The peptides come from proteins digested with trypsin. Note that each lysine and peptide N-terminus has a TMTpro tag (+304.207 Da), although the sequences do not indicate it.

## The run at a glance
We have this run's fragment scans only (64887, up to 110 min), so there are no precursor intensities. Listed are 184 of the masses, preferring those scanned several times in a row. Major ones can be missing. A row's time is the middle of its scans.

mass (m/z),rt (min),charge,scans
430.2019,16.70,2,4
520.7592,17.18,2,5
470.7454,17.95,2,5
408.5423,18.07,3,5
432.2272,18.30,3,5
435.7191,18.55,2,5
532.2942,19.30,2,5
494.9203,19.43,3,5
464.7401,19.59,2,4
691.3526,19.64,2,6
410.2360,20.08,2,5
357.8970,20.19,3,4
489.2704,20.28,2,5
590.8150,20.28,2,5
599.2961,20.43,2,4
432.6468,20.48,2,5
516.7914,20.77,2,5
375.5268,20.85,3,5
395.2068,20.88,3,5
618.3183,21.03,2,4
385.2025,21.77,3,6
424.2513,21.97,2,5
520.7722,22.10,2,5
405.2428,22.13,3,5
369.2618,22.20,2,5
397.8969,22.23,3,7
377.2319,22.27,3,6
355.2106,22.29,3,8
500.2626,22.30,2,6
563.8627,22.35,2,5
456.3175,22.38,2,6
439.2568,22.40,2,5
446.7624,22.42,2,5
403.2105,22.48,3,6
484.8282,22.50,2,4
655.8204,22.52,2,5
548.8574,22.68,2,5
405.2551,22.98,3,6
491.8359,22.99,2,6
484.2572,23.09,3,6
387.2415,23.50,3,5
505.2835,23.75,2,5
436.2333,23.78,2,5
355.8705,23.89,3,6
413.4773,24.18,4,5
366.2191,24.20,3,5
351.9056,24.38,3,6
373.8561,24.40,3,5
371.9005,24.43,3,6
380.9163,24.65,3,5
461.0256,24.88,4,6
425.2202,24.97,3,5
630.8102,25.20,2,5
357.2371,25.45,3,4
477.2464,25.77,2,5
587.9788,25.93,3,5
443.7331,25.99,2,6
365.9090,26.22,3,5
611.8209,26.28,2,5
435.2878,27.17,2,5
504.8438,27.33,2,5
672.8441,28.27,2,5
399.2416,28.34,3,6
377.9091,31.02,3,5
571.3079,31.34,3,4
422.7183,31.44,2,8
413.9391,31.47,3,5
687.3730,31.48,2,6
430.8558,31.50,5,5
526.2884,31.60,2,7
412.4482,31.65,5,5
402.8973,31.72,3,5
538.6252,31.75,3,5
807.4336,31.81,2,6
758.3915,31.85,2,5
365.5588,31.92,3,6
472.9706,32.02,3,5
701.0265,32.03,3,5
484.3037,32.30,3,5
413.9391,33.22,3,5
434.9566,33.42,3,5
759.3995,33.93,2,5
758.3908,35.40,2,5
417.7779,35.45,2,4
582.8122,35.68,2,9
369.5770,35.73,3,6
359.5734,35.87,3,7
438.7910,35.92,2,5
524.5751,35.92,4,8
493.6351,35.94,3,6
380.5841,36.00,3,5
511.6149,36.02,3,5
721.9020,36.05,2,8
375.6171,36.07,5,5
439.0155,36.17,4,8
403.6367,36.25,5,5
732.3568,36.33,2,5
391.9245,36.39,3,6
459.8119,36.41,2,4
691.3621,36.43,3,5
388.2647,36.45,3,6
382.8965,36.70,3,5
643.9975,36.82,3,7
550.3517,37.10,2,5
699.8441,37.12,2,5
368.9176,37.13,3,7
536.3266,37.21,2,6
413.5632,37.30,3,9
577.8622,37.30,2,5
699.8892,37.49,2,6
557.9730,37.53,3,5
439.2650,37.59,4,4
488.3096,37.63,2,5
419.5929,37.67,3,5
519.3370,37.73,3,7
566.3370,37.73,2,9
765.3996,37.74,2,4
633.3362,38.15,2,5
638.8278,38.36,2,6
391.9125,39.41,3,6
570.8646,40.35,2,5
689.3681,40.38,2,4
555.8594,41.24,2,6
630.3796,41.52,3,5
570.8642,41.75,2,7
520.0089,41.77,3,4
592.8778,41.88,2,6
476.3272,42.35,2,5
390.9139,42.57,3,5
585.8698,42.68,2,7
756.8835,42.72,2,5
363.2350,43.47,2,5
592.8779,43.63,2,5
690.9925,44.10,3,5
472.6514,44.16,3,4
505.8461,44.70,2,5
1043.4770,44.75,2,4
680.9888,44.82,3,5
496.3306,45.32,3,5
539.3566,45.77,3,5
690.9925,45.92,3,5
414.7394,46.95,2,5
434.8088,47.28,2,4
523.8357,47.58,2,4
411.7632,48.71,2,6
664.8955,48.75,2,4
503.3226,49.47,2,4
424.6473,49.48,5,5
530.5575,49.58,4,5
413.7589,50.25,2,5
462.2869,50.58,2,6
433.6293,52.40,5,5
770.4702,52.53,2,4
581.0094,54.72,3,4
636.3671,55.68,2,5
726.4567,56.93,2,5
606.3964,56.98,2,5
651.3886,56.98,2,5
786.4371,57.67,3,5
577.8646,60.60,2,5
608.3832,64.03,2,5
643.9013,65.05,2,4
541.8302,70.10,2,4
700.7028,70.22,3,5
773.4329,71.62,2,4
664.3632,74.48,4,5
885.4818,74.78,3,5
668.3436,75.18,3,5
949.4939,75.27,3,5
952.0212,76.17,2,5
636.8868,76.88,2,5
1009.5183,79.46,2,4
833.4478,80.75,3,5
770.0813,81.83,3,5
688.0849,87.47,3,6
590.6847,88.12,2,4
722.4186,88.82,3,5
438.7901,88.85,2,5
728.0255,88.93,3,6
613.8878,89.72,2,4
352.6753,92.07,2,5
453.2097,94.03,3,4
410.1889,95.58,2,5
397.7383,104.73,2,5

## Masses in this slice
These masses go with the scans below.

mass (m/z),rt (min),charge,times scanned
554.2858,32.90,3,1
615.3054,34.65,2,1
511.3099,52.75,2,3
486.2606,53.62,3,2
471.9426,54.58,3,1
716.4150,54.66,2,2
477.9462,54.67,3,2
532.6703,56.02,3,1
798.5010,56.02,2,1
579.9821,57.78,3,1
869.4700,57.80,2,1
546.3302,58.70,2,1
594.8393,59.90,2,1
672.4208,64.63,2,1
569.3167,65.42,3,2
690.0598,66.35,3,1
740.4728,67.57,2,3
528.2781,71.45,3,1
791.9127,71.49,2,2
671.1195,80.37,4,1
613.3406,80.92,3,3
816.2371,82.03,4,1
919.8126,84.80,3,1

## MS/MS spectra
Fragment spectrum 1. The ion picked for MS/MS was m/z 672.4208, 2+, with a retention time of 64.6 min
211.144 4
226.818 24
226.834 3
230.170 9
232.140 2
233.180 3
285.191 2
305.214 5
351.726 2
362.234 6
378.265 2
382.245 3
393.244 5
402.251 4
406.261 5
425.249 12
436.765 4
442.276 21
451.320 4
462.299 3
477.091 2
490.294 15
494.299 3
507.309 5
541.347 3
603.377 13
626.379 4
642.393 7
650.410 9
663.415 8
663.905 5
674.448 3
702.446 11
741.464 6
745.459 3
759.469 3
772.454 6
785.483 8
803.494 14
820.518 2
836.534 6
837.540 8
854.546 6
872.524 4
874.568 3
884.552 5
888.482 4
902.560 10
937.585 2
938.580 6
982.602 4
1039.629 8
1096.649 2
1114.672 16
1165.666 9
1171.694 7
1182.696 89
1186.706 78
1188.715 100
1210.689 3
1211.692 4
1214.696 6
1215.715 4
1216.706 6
Assigned peaks:
m/z 232.140: y2
m/z 442.276: y4
m/z 541.347: y5
m/z 642.393: y6
m/z 741.464: y7
m/z 854.546: y8
m/z 982.602: y9
m/z 362.234: b1
m/z 490.294: b2
m/z 603.377: b3
m/z 702.446: b4
m/z 803.494: b5
m/z 902.560: b6
m/z 425.249: y4-17
m/z 836.534: y8-18
m/z 785.483: b5-18
m/z 884.552: b6-18
m/z 462.299: a2
m/z 674.448: a4
m/z 874.568: a6
m/z 663.415: precursor-18^2
m/z 663.905: precursor-17^2
m/z 305.214: whole tag
Call: GQLVTVPLGR [secure]

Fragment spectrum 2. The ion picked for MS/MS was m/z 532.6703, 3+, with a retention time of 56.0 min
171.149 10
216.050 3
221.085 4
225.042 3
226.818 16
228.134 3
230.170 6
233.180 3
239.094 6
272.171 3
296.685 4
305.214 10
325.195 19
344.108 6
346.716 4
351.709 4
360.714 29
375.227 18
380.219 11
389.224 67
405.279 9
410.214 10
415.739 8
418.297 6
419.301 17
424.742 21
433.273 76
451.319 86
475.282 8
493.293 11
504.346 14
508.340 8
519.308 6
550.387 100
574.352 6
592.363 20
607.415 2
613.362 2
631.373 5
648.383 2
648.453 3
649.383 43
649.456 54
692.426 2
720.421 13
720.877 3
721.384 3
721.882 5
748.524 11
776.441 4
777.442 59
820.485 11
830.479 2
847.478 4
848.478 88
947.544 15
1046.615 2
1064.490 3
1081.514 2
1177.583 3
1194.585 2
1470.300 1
Assigned peaks:
m/z 451.319: y1
m/z 550.387: y2
m/z 649.456: y3
m/z 748.524: y4
m/z 493.293: b2
m/z 592.363: b3
m/z 649.383: b4
m/z 720.421: b5
m/z 777.442: b6
m/z 848.478: b7
m/z 947.544: b8
m/z 1046.615: b9
m/z 475.282: b2-18
m/z 574.352: b3-18
m/z 631.373: b4-18
m/z 692.426: a5
m/z 820.485: a7
m/z 228.134: internal-VGA
m/z 305.214: whole tag
Call: STVGAGAVVVK [secure]

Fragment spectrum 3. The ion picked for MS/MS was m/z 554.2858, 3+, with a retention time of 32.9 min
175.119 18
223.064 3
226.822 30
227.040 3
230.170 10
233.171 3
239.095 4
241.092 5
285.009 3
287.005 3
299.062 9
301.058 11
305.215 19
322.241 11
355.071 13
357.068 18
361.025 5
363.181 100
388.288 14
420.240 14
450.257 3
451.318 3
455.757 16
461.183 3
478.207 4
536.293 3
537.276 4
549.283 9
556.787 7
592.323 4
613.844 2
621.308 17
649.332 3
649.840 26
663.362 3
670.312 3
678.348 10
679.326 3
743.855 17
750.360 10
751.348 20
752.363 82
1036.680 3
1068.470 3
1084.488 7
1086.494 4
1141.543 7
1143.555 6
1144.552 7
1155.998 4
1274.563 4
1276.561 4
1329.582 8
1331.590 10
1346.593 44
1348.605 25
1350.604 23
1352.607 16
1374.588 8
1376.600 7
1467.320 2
Assigned peaks:
m/z 175.119: y1
m/z 363.181: y3
m/z 478.207: y4
m/z 455.757: y5^2
m/z 556.787: y7^2
m/z 621.308: y8^2
m/z 420.240: b1
m/z 549.283: b2
m/z 751.348: b4
m/z 592.323: b5^2
m/z 649.840: b6^2
m/z 678.348: b7^2
m/z 461.183: y4-17
m/z 663.362: internal-DKD
m/z 305.215: whole tag
Call: DESDKDGMR [secure]

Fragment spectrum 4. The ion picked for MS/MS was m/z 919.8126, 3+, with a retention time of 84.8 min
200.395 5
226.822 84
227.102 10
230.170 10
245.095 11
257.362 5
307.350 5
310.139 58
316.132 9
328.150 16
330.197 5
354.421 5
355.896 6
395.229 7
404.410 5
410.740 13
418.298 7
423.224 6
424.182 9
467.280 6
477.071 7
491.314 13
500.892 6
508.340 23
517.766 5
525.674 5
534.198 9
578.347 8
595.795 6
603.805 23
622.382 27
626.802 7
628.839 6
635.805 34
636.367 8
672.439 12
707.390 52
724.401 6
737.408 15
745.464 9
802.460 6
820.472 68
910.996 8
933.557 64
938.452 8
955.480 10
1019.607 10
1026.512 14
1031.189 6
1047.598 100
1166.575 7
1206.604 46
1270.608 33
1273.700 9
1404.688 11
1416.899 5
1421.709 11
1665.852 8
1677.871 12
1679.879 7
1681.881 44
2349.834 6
Assigned peaks:
m/z 508.340: y2
m/z 622.382: y3
m/z 737.408: y4
m/z 955.480: y5
m/z 1026.512: y6
m/z 1270.608: y8
m/z 635.805: y8^2
m/z 491.314: b2
m/z 578.347: b3
m/z 707.390: b4
m/z 820.472: b5
m/z 933.557: b6
m/z 1047.598: b7
m/z 1273.700: b9
m/z 938.452: y5-17
m/z 1206.604: y8-64
m/z 603.805: y8-64^2
m/z 626.802: y8-18^2
m/z 802.460: b5-18
m/z 1019.607: a7
m/z 227.102: internal-PE
m/z 245.095: internal-PM[+15.9949]
m/z 310.139: internal-PET-18
m/z 316.132: internal-PM[+15.9949]A
m/z 328.150: internal-PET
m/z 534.198: internal-PM[+15.9949]AW[+31.9898]
Call: SVSELLNPETLPM[+15.9949]AW[+31.9898]DNGK [probable]; or SVSELLNPETLP[+15.9949]MAW[+31.9898]DNGK [outside chance]

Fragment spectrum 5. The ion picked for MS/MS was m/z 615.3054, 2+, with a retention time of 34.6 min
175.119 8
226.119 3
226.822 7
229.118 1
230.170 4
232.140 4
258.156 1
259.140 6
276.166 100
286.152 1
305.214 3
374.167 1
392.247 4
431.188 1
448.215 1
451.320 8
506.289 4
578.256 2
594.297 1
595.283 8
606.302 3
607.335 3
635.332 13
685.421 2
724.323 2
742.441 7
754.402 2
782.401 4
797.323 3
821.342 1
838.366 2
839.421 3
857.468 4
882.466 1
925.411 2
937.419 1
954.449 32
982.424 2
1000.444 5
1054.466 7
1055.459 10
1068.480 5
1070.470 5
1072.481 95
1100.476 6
Assigned peaks:
m/z 175.119: y1
m/z 276.166: y2
m/z 448.215: y4
m/z 595.283: y5
m/z 724.323: y6
m/z 838.366: y7
m/z 392.247: b1
m/z 506.289: b2
m/z 635.332: b3
m/z 782.401: b4
m/z 839.421: b5
m/z 954.449: b6
m/z 258.156: y2-18
m/z 259.140: y2-17
m/z 374.167: y3-17
m/z 431.188: y4-17
m/z 578.256: y5-17
m/z 821.342: y7-17
m/z 937.419: b6-17
m/z 607.335: a3
m/z 754.402: a4
m/z 606.302: precursor-18^2
m/z 305.214: whole tag
Call: SNQ[+0.9840]FGDTR [secure]

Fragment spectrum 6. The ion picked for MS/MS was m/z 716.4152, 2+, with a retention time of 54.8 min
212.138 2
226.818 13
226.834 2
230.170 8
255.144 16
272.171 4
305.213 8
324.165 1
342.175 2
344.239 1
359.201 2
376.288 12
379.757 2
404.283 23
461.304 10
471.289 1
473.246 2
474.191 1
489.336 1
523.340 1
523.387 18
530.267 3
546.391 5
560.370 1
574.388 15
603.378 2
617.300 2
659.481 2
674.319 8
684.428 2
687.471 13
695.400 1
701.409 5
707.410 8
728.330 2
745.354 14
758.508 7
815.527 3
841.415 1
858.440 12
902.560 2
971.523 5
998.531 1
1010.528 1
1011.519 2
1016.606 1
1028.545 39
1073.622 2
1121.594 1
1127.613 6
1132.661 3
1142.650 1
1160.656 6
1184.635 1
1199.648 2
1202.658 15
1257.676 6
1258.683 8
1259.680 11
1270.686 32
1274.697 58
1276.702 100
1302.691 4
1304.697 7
Assigned peaks:
m/z 272.171: y2
m/z 359.201: y3
m/z 473.246: y5
m/z 530.267: y6
m/z 617.300: y7
m/z 674.319: y8
m/z 745.354: y9
m/z 858.440: y10
m/z 971.523: y11
m/z 1028.545: y12
m/z 404.283: b1
m/z 461.304: b2
m/z 574.388: b3
m/z 687.471: b4
m/z 758.508: b5
m/z 815.527: b6
m/z 902.560: b7
m/z 1016.606: b9
m/z 1073.622: b10
m/z 1160.656: b11
m/z 255.144: y2-17
m/z 342.175: y3-17
m/z 728.330: y9-17
m/z 841.415: y10-17
m/z 1010.528: y12-18
m/z 1011.519: y12-17
m/z 1142.650: b11-18
m/z 376.288: a1
m/z 546.391: a3
m/z 659.481: a4
m/z 1132.661: a11
m/z 707.410: precursor-18^2
m/z 305.213: whole tag
Call: VGLIAGSGGGSPR [secure]

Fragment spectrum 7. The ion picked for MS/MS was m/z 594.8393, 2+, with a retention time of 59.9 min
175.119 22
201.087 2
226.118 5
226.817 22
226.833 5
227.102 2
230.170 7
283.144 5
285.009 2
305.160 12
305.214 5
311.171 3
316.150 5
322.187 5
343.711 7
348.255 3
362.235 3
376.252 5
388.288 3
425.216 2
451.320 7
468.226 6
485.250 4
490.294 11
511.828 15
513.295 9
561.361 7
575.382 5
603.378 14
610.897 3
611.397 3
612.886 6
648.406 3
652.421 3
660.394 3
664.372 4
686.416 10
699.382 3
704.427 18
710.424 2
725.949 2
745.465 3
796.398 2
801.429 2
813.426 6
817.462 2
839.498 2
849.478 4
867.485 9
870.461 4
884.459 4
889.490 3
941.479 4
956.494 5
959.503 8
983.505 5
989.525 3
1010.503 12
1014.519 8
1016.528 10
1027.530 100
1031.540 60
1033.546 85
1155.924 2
Assigned peaks:
m/z 175.119: y1
m/z 322.187: y2
m/z 485.250: y3
m/z 699.382: y5
m/z 813.426: y6
m/z 376.252: b1
m/z 490.294: b2
m/z 603.378: b3
m/z 704.427: b4
m/z 867.485: b5
m/z 305.160: y2-17
m/z 468.226: y3-17
m/z 796.398: y6-17
m/z 686.416: b4-18
m/z 849.478: b5-18
m/z 348.255: a1
m/z 575.382: a3
m/z 839.498: a5
m/z 305.214: whole tag
Call: ANLTYFR [secure]

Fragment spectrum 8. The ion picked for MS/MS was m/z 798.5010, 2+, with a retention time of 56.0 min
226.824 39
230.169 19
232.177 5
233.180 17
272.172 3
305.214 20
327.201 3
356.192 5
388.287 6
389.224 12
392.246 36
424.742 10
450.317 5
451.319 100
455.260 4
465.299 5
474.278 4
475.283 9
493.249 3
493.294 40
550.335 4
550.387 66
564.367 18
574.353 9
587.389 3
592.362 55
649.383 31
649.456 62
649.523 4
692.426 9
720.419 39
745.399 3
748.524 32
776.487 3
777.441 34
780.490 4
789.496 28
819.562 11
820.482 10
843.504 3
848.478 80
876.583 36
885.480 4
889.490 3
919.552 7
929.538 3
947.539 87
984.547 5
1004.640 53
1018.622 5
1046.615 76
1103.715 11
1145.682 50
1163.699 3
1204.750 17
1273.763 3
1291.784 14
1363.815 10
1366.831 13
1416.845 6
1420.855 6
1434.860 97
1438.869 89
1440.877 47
Same neutral mass as scan 2, in a different charge state and at about the same time. Recurring here: scan 2's b6, b7, b8, b9, y1, y2, y3 and y4.
Assigned peaks:
m/z 451.319: y1
m/z 550.387: y2
m/z 649.456: y3
m/z 748.524: y4
m/z 819.562: y5
m/z 876.583: y6
m/z 1004.640: y8
m/z 1103.715: y9
m/z 1204.750: y10
m/z 392.246: b1
m/z 493.294: b2
m/z 592.362: b3
m/z 649.383: b4
m/z 720.419: b5
m/z 777.441: b6
m/z 848.478: b7
m/z 947.539: b8
m/z 1046.615: b9
m/z 1145.682: b10
m/z 475.283: b2-18
m/z 574.353: b3-18
m/z 929.538: b8-18
m/z 465.299: a2
m/z 564.367: a3
m/z 692.426: a5
m/z 820.482: a7
m/z 919.552: a8
m/z 1018.622: a9
m/z 789.496: precursor-18^2
m/z 327.201: internal-GAVV
m/z 305.214: whole tag
Call: STVGAGAVVVK [secure]

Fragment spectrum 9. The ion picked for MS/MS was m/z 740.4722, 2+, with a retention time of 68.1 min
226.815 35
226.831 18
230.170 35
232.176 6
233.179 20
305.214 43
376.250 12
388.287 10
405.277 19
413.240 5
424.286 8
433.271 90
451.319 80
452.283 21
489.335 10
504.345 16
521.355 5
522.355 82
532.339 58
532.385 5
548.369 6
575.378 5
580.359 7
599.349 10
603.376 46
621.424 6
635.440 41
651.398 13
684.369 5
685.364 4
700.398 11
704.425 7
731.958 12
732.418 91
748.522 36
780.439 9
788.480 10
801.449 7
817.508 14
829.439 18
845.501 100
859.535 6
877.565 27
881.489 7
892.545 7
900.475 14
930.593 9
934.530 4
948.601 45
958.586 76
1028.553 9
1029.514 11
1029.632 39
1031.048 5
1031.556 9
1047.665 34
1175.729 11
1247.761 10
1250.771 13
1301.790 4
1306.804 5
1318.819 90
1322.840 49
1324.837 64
Assigned peaks:
m/z 451.319: y1
m/z 522.355: y2
m/z 635.440: y3
m/z 748.522: y4
m/z 877.565: y5
m/z 948.601: y6
m/z 1047.665: y7
m/z 433.271: b1
m/z 532.339: b2
m/z 603.376: b3
m/z 732.418: b4
m/z 845.501: b5
m/z 958.586: b6
m/z 1029.632: b7
m/z 930.593: y6-18
m/z 405.277: a1
m/z 504.345: a2
m/z 575.378: a3
m/z 704.425: a4
m/z 817.508: a5
m/z 731.958: precursor-17^2
m/z 413.240: internal-VAEL
m/z 305.214: whole tag
Call: QVAELIAK [secure]

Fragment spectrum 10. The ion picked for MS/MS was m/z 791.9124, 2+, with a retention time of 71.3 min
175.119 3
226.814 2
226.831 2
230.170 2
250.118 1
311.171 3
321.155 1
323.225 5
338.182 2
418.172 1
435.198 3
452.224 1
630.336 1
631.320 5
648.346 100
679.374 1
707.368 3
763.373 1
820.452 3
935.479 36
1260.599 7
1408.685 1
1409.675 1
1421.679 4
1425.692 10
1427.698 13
Assigned peaks:
m/z 175.119: y1
m/z 338.182: y2
m/z 452.224: y3
m/z 648.346: y5
m/z 763.373: y6
m/z 707.368: b4
m/z 820.452: b5
m/z 935.479: b6
m/z 321.155: y2-17
m/z 435.198: y3-17
m/z 631.320: y5-17
m/z 679.374: a4
m/z 311.171: internal-PVN
Call: Q[-17.0265]SGFLDPVNYR [favoured]

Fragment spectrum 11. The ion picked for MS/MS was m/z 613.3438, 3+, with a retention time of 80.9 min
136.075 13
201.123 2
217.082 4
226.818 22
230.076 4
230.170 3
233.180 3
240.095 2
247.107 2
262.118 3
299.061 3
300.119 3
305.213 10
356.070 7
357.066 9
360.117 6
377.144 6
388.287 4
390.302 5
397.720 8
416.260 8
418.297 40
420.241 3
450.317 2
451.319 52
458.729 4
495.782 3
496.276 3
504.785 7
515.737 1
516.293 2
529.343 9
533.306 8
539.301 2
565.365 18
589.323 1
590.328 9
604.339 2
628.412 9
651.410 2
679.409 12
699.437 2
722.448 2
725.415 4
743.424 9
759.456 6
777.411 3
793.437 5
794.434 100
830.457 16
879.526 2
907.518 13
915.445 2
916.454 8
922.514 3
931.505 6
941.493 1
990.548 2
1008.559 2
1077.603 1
Assigned peaks:
m/z 451.319: y1
m/z 743.424: y3
m/z 830.457: y4
m/z 931.505: y5
m/z 418.297: b1
m/z 565.365: b2
m/z 679.409: b3
m/z 794.434: b4
m/z 907.518: b5
m/z 1008.559: b6
m/z 725.415: y3-18
m/z 777.411: b4-17
m/z 990.548: b6-18
m/z 390.302: a1
m/z 651.410: a3
m/z 879.526: a5
m/z 217.082: internal-SE
m/z 230.076: internal-ND
m/z 262.118: internal-FN
m/z 377.144: internal-FND
m/z 136.075: Imm-Y
m/z 305.213: whole tag
Call: IFNDLTSEYK [secure]

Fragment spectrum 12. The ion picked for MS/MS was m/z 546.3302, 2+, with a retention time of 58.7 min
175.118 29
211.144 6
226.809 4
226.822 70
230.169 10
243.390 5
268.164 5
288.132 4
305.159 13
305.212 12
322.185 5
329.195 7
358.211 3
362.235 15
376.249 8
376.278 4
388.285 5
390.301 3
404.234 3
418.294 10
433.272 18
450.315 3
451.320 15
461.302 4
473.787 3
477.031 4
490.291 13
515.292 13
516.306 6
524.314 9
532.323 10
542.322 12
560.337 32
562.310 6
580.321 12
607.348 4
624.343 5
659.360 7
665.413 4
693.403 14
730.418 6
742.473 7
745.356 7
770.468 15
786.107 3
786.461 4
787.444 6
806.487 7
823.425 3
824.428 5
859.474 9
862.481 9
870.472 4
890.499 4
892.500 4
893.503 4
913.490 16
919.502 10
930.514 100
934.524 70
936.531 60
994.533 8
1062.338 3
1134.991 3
Assigned peaks: nothing assigned
Call: unknown

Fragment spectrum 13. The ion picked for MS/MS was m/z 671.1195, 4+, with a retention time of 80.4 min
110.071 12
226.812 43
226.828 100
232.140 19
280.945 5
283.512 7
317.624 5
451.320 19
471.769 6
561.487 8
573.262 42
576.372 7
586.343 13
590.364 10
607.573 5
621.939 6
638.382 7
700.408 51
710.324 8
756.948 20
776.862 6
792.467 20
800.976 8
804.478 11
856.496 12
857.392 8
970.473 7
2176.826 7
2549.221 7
Assigned peaks:
m/z 232.140: y2
m/z 573.262: y5
m/z 710.324: y6
m/z 857.392: y7
m/z 970.473: y8
m/z 590.364: b5^2
m/z 700.408: b7^2
m/z 756.948: b8^2
m/z 792.467: b9^2
m/z 856.496: b10^2
m/z 110.071: Imm-H
Call: KELEAYGIAQIFHPEDGR [secure]

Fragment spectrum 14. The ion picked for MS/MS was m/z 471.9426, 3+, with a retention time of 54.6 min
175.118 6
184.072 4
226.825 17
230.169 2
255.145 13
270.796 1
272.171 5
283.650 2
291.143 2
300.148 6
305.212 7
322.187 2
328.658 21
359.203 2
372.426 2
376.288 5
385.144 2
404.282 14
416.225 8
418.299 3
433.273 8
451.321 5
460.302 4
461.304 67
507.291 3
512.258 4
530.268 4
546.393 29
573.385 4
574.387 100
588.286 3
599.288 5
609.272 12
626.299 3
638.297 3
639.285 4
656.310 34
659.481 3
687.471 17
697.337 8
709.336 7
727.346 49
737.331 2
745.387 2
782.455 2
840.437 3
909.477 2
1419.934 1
Relative to scan 6, this peptide measures about 18.01 Da lighter. Shared peaks include scan 6's b1, b2, b3, b4, y2, y3 and y6. Moved by the same mass: scan 6's y7 to 599.288, y8 to 656.310, y9 to 727.346, y10 to 840.437.
Assigned peaks:
m/z 175.118: y1
m/z 272.171: y2
m/z 359.203: y3
m/z 416.225: y4
m/z 530.268: y6
m/z 599.288: y7
m/z 300.148: y7^2
m/z 656.310: y8
m/z 328.658: y8^2
m/z 727.346: y9
m/z 840.437: y10
m/z 404.282: b1
m/z 461.304: b2
m/z 574.387: b3
m/z 687.471: b4
m/z 255.145: y2-17
m/z 512.258: y6-18
m/z 291.143: y7-18^2
m/z 638.297: y8-18
m/z 639.285: y8-17
m/z 709.336: y9-18
m/z 376.288: a1
m/z 546.393: a3
m/z 659.481: a4
m/z 184.072: internal-GS[-18.0106]G
m/z 305.212: whole tag
Call: VGLIAGS[-18.0106]GGGSPR [probable]

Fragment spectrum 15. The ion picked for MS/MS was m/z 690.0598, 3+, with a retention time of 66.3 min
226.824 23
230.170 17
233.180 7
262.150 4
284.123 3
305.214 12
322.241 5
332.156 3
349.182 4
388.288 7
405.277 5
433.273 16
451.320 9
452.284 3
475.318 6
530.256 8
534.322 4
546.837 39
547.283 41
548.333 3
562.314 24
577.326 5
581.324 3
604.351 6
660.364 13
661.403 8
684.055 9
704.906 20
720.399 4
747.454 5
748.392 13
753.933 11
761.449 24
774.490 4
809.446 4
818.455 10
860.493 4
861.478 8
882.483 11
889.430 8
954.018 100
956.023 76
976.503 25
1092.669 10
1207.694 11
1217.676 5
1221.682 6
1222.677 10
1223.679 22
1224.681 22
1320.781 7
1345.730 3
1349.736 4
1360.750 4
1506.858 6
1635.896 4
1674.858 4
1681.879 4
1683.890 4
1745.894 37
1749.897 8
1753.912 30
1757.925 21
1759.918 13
Assigned peaks:
m/z 262.150: y2
m/z 349.182: y3
m/z 547.283: y5
m/z 660.364: y6
m/z 1092.669: y7
m/z 546.837: y7^2
m/z 1207.694: y8
m/z 604.351: y8^2
m/z 1320.781: y9
m/z 1506.858: y10
m/z 753.933: y10^2
m/z 1635.896: y11
m/z 818.455: y11^2
m/z 433.273: b1
m/z 562.314: b2
m/z 748.392: b3
m/z 861.478: b4
m/z 976.503: b5
m/z 704.906: b6^2
m/z 761.449: b7^2
m/z 860.493: b9^2
m/z 332.156: y3-17
m/z 530.256: y5-17
m/z 809.446: y11-18^2
m/z 405.277: a1
m/z 534.322: a2
m/z 720.399: a3
m/z 684.055: precursor-18^3
m/z 305.214: whole tag
Call: QEWIDKLPTSSR [secure]

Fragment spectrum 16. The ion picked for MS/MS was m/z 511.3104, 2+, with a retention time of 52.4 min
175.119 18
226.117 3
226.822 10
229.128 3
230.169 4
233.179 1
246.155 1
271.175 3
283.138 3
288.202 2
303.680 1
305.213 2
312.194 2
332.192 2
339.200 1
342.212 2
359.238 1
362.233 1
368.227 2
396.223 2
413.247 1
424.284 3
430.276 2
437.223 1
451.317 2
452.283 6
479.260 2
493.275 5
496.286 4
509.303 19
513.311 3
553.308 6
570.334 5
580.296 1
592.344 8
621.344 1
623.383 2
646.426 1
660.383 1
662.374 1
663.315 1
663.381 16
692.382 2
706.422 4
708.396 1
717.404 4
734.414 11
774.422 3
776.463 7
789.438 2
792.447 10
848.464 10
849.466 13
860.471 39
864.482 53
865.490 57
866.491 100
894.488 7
Assigned peaks:
m/z 175.119: y1
m/z 246.155: y2
m/z 359.238: y3
m/z 430.276: y4
m/z 660.383: y6
m/z 362.233: b1
m/z 493.275: b2
m/z 592.344: b3
m/z 663.381: b4
m/z 776.463: b5
m/z 229.128: y2-17
m/z 342.212: y3-17
m/z 413.247: y4-17
m/z 305.213: whole tag
Call: GMVALAR [probable]

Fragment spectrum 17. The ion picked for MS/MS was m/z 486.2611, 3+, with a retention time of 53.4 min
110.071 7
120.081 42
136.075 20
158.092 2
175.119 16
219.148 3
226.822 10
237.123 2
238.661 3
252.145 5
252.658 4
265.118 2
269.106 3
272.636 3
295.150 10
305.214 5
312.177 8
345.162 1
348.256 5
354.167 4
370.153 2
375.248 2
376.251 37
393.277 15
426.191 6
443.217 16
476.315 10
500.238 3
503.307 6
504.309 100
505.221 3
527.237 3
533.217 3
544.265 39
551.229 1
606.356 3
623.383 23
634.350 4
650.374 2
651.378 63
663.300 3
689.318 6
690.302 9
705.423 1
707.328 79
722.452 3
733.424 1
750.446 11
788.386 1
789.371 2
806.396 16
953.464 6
Assigned peaks:
m/z 175.119: y1
m/z 312.177: y2
m/z 443.217: y3
m/z 544.265: y4
m/z 272.636: y4^2
m/z 707.328: y5
m/z 354.167: y5^2
m/z 806.396: y6
m/z 953.464: y7
m/z 376.251: b1
m/z 504.309: b2
m/z 651.378: b3
m/z 750.446: b4
m/z 158.092: y1-17
m/z 295.150: y2-17
m/z 426.191: y3-17
m/z 527.237: y4-17
m/z 689.318: y5-18
m/z 690.302: y5-17
m/z 345.162: y5-18^2
m/z 788.386: y6-18
m/z 789.371: y6-17
m/z 634.350: b3-17
m/z 733.424: b4-17
m/z 348.256: a1
m/z 476.315: a2
m/z 623.383: a3
m/z 722.452: a4
m/z 237.123: internal-YT-28
m/z 265.118: internal-YT
m/z 269.106: internal-MH
m/z 370.153: internal-TMH
m/z 533.217: internal-YTMH
m/z 110.071: Imm-H
m/z 120.081: Imm-F
m/z 136.075: Imm-Y
m/z 305.214: whole tag
Call: AQFVYTMHR [secure]

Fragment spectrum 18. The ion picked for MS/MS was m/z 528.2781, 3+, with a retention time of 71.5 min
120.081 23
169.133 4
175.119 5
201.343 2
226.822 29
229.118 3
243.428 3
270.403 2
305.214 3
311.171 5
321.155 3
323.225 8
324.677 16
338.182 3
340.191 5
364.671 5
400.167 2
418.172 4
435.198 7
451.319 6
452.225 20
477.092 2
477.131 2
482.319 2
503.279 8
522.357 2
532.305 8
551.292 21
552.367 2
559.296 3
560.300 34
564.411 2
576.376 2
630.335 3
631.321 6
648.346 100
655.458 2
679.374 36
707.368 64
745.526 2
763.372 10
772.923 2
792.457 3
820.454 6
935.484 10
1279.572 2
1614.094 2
Assigned peaks:
m/z 175.119: y1
m/z 338.182: y2
m/z 452.225: y3
m/z 551.292: y4
m/z 648.346: y5
m/z 324.677: y5^2
m/z 763.372: y6
m/z 503.279: b2
m/z 560.300: b3
m/z 707.368: b4
m/z 820.454: b5
m/z 935.484: b6
m/z 321.155: y2-17
m/z 435.198: y3-17
m/z 631.321: y5-17
m/z 532.305: a3
m/z 679.374: a4
m/z 792.457: a5
m/z 229.118: internal-LD
m/z 311.171: internal-PVN
m/z 120.081: Imm-F
m/z 305.214: whole tag
Call: Q[-17.0265]SGFLDPVNYR [favoured]

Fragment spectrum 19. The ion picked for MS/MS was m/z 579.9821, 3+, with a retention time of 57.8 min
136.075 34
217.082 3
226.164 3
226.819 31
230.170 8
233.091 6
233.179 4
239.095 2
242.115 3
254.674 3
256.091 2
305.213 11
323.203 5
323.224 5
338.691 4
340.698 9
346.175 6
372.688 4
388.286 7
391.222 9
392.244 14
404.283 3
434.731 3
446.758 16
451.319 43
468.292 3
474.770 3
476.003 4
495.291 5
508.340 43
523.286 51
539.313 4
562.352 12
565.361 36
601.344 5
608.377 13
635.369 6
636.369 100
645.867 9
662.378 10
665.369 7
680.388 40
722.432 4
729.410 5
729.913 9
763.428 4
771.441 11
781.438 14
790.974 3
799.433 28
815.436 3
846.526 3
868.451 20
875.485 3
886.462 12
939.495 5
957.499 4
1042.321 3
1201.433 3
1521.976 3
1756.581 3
Assigned peaks:
m/z 451.319: y1
m/z 226.164: y1^2
m/z 508.340: y2
m/z 254.674: y2^2
m/z 565.361: y3
m/z 680.388: y4
m/z 340.698: y4^2
m/z 781.438: y5
m/z 391.222: y5^2
m/z 939.495: y7
m/z 392.244: b1
m/z 523.286: b2
m/z 636.369: b3
m/z 799.433: b4
m/z 886.462: b5
m/z 957.499: b6
m/z 662.378: y4-18
m/z 763.428: y5-18
m/z 868.451: b5-18
m/z 495.291: a2
m/z 608.377: a3
m/z 771.441: a4
m/z 217.082: internal-TN[+0.9840]
m/z 136.075: Imm-Y
m/z 305.213: whole tag
Call: SMLYSATN[+0.9840]GGK [secure]

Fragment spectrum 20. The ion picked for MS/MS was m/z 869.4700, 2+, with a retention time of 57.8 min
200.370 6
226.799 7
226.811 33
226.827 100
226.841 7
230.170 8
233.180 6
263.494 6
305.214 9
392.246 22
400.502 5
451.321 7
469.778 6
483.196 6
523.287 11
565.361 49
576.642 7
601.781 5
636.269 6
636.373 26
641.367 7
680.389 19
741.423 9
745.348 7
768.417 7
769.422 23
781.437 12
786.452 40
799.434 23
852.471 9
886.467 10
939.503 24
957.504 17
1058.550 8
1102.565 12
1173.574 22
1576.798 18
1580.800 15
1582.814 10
The same neutral mass as scan 19, in a different charge state and at about the same time. Recurring here: scan 19's b4, b5, b6, y1, y3, y4, y5 and y7.
Assigned peaks:
m/z 451.321: y1
m/z 565.361: y3
m/z 680.389: y4
m/z 781.437: y5
m/z 852.471: y6
m/z 939.503: y7
m/z 1102.565: y8
m/z 392.246: b1
m/z 523.287: b2
m/z 636.373: b3
m/z 799.434: b4
m/z 886.467: b5
m/z 957.504: b6
m/z 1058.550: b7
m/z 1173.574: b8
m/z 305.214: whole tag
Call: SMLYSATN[+0.9840]GGK [secure]

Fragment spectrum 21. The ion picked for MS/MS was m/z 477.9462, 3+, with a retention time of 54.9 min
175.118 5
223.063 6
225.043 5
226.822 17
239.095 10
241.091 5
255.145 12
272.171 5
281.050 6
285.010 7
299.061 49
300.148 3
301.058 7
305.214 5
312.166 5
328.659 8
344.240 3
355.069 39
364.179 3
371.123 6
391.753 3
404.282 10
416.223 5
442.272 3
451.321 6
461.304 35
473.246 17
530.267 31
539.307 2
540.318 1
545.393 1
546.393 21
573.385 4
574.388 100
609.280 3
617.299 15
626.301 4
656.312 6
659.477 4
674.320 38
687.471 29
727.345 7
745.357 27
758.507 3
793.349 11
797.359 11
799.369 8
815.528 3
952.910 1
Same neutral mass as scan 6, at another charge and at about the same time. Recurring here: scan 6's b5, b6, y2, y5, y6, y7, y8 and y9.
Assigned peaks:
m/z 175.118: y1
m/z 272.171: y2
m/z 416.223: y4
m/z 473.246: y5
m/z 530.267: y6
m/z 617.299: y7
m/z 674.320: y8
m/z 745.357: y9
m/z 404.282: b1
m/z 461.304: b2
m/z 574.388: b3
m/z 687.471: b4
m/z 758.507: b5
m/z 815.528: b6
m/z 255.145: y2-17
m/z 300.148: y7-18^2
m/z 656.312: y8-18
m/z 328.659: y8-18^2
m/z 727.345: y9-18
m/z 364.179: y9-18^2
m/z 546.393: a3
m/z 659.477: a4
m/z 305.214: whole tag
Call: VGLIAGSGGGSPR [secure]

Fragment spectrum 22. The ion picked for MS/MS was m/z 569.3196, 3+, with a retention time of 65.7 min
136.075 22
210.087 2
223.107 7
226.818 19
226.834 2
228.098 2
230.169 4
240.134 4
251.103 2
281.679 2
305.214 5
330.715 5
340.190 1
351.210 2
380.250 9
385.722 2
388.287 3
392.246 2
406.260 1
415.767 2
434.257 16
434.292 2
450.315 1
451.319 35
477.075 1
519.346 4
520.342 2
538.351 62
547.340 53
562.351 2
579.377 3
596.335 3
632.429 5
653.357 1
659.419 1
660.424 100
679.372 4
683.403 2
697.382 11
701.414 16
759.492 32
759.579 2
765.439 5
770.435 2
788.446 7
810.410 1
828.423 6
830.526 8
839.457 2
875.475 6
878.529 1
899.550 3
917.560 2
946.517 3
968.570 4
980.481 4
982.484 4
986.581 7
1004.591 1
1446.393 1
Assigned peaks:
m/z 451.319: y1
m/z 579.377: y2
m/z 765.439: y4
m/z 878.529: y5
m/z 392.246: b1
m/z 596.335: b3
m/z 697.382: b4
m/z 828.423: b5
m/z 434.292: y1-17
m/z 562.351: y2-17
m/z 281.679: y2-17^2
m/z 679.372: b4-18
m/z 810.410: b5-18
m/z 305.214: whole tag
Call: SFGTMIGEQK [probable]
Further peaks fit a co-eluting peptide: ELIVASSYSK (3+), giving y2 538.351, b2 547.340, b3 660.424, y3 701.414, b4 759.492, y4 788.446, b5 830.526, y5 875.475, b6 917.560, y6 946.517, b7 1004.591

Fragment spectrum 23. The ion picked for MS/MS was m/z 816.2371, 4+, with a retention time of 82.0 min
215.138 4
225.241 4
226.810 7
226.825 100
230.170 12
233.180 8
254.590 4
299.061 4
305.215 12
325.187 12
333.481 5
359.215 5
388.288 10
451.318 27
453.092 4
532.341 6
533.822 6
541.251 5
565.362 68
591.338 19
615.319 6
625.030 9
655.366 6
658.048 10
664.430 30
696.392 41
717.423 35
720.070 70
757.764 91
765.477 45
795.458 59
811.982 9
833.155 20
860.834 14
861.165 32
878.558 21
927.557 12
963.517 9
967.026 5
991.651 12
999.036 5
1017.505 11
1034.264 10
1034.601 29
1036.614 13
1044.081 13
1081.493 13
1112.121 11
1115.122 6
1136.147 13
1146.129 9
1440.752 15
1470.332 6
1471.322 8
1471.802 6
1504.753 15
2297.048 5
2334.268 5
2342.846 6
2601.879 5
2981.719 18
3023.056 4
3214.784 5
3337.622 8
Assigned peaks:
m/z 451.318: y1
m/z 565.362: y2
m/z 664.430: y3
m/z 765.477: y4
m/z 878.558: y5
m/z 991.651: y6
m/z 533.822: b4^2
m/z 591.338: b5^2
m/z 655.366: b6^2
m/z 1440.752: b7
m/z 625.030: b8^3
m/z 658.048: b9^3
m/z 1044.081: b10^2
m/z 696.392: b10^3
m/z 720.070: b11^3
m/z 1136.147: b12^2
m/z 757.764: b12^3
m/z 795.458: b13^3
m/z 833.155: b14^3
m/z 811.982: precursor-17^4
m/z 215.138: internal-LT
m/z 305.215: whole tag
Call: KAEEDQMKVDALLLTVNK [secure]

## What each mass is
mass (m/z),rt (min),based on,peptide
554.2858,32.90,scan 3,DESDKDGMR
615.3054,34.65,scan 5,SNQ[+0.9840]FGDTR
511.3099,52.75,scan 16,GMVALAR
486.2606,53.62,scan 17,AQFVYTMHR
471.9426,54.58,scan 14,VGLIAGS[-18.0106]GGGSPR
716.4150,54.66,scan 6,VGLIAGSGGGSPR
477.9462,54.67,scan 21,VGLIAGSGGGSPR
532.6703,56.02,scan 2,STVGAGAVVVK
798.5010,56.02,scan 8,STVGAGAVVVK
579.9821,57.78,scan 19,SMLYSATN[+0.9840]GGK
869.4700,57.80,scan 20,SMLYSATN[+0.9840]GGK
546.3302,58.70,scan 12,unlabelled
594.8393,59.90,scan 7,ANLTYFR
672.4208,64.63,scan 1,GQLVTVPLGR
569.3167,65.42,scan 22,SFGTMIGEQK
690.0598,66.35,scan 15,QEWIDKLPTSSR
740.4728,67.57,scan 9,QVAELIAK
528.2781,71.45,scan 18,Q[-17.0265]SGFLDPVNYR (uncertain)
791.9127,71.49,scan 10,Q[-17.0265]SGFLDPVNYR (uncertain)
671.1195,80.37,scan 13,KELEAYGIAQIFHPEDGR
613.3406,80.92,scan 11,IFNDLTSEYK
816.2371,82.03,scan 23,KAEEDQMKVDALLLTVNK
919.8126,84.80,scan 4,SVSELLNPETLPM[+15.9949]AW[+31.9898]DNGK (site uncertain)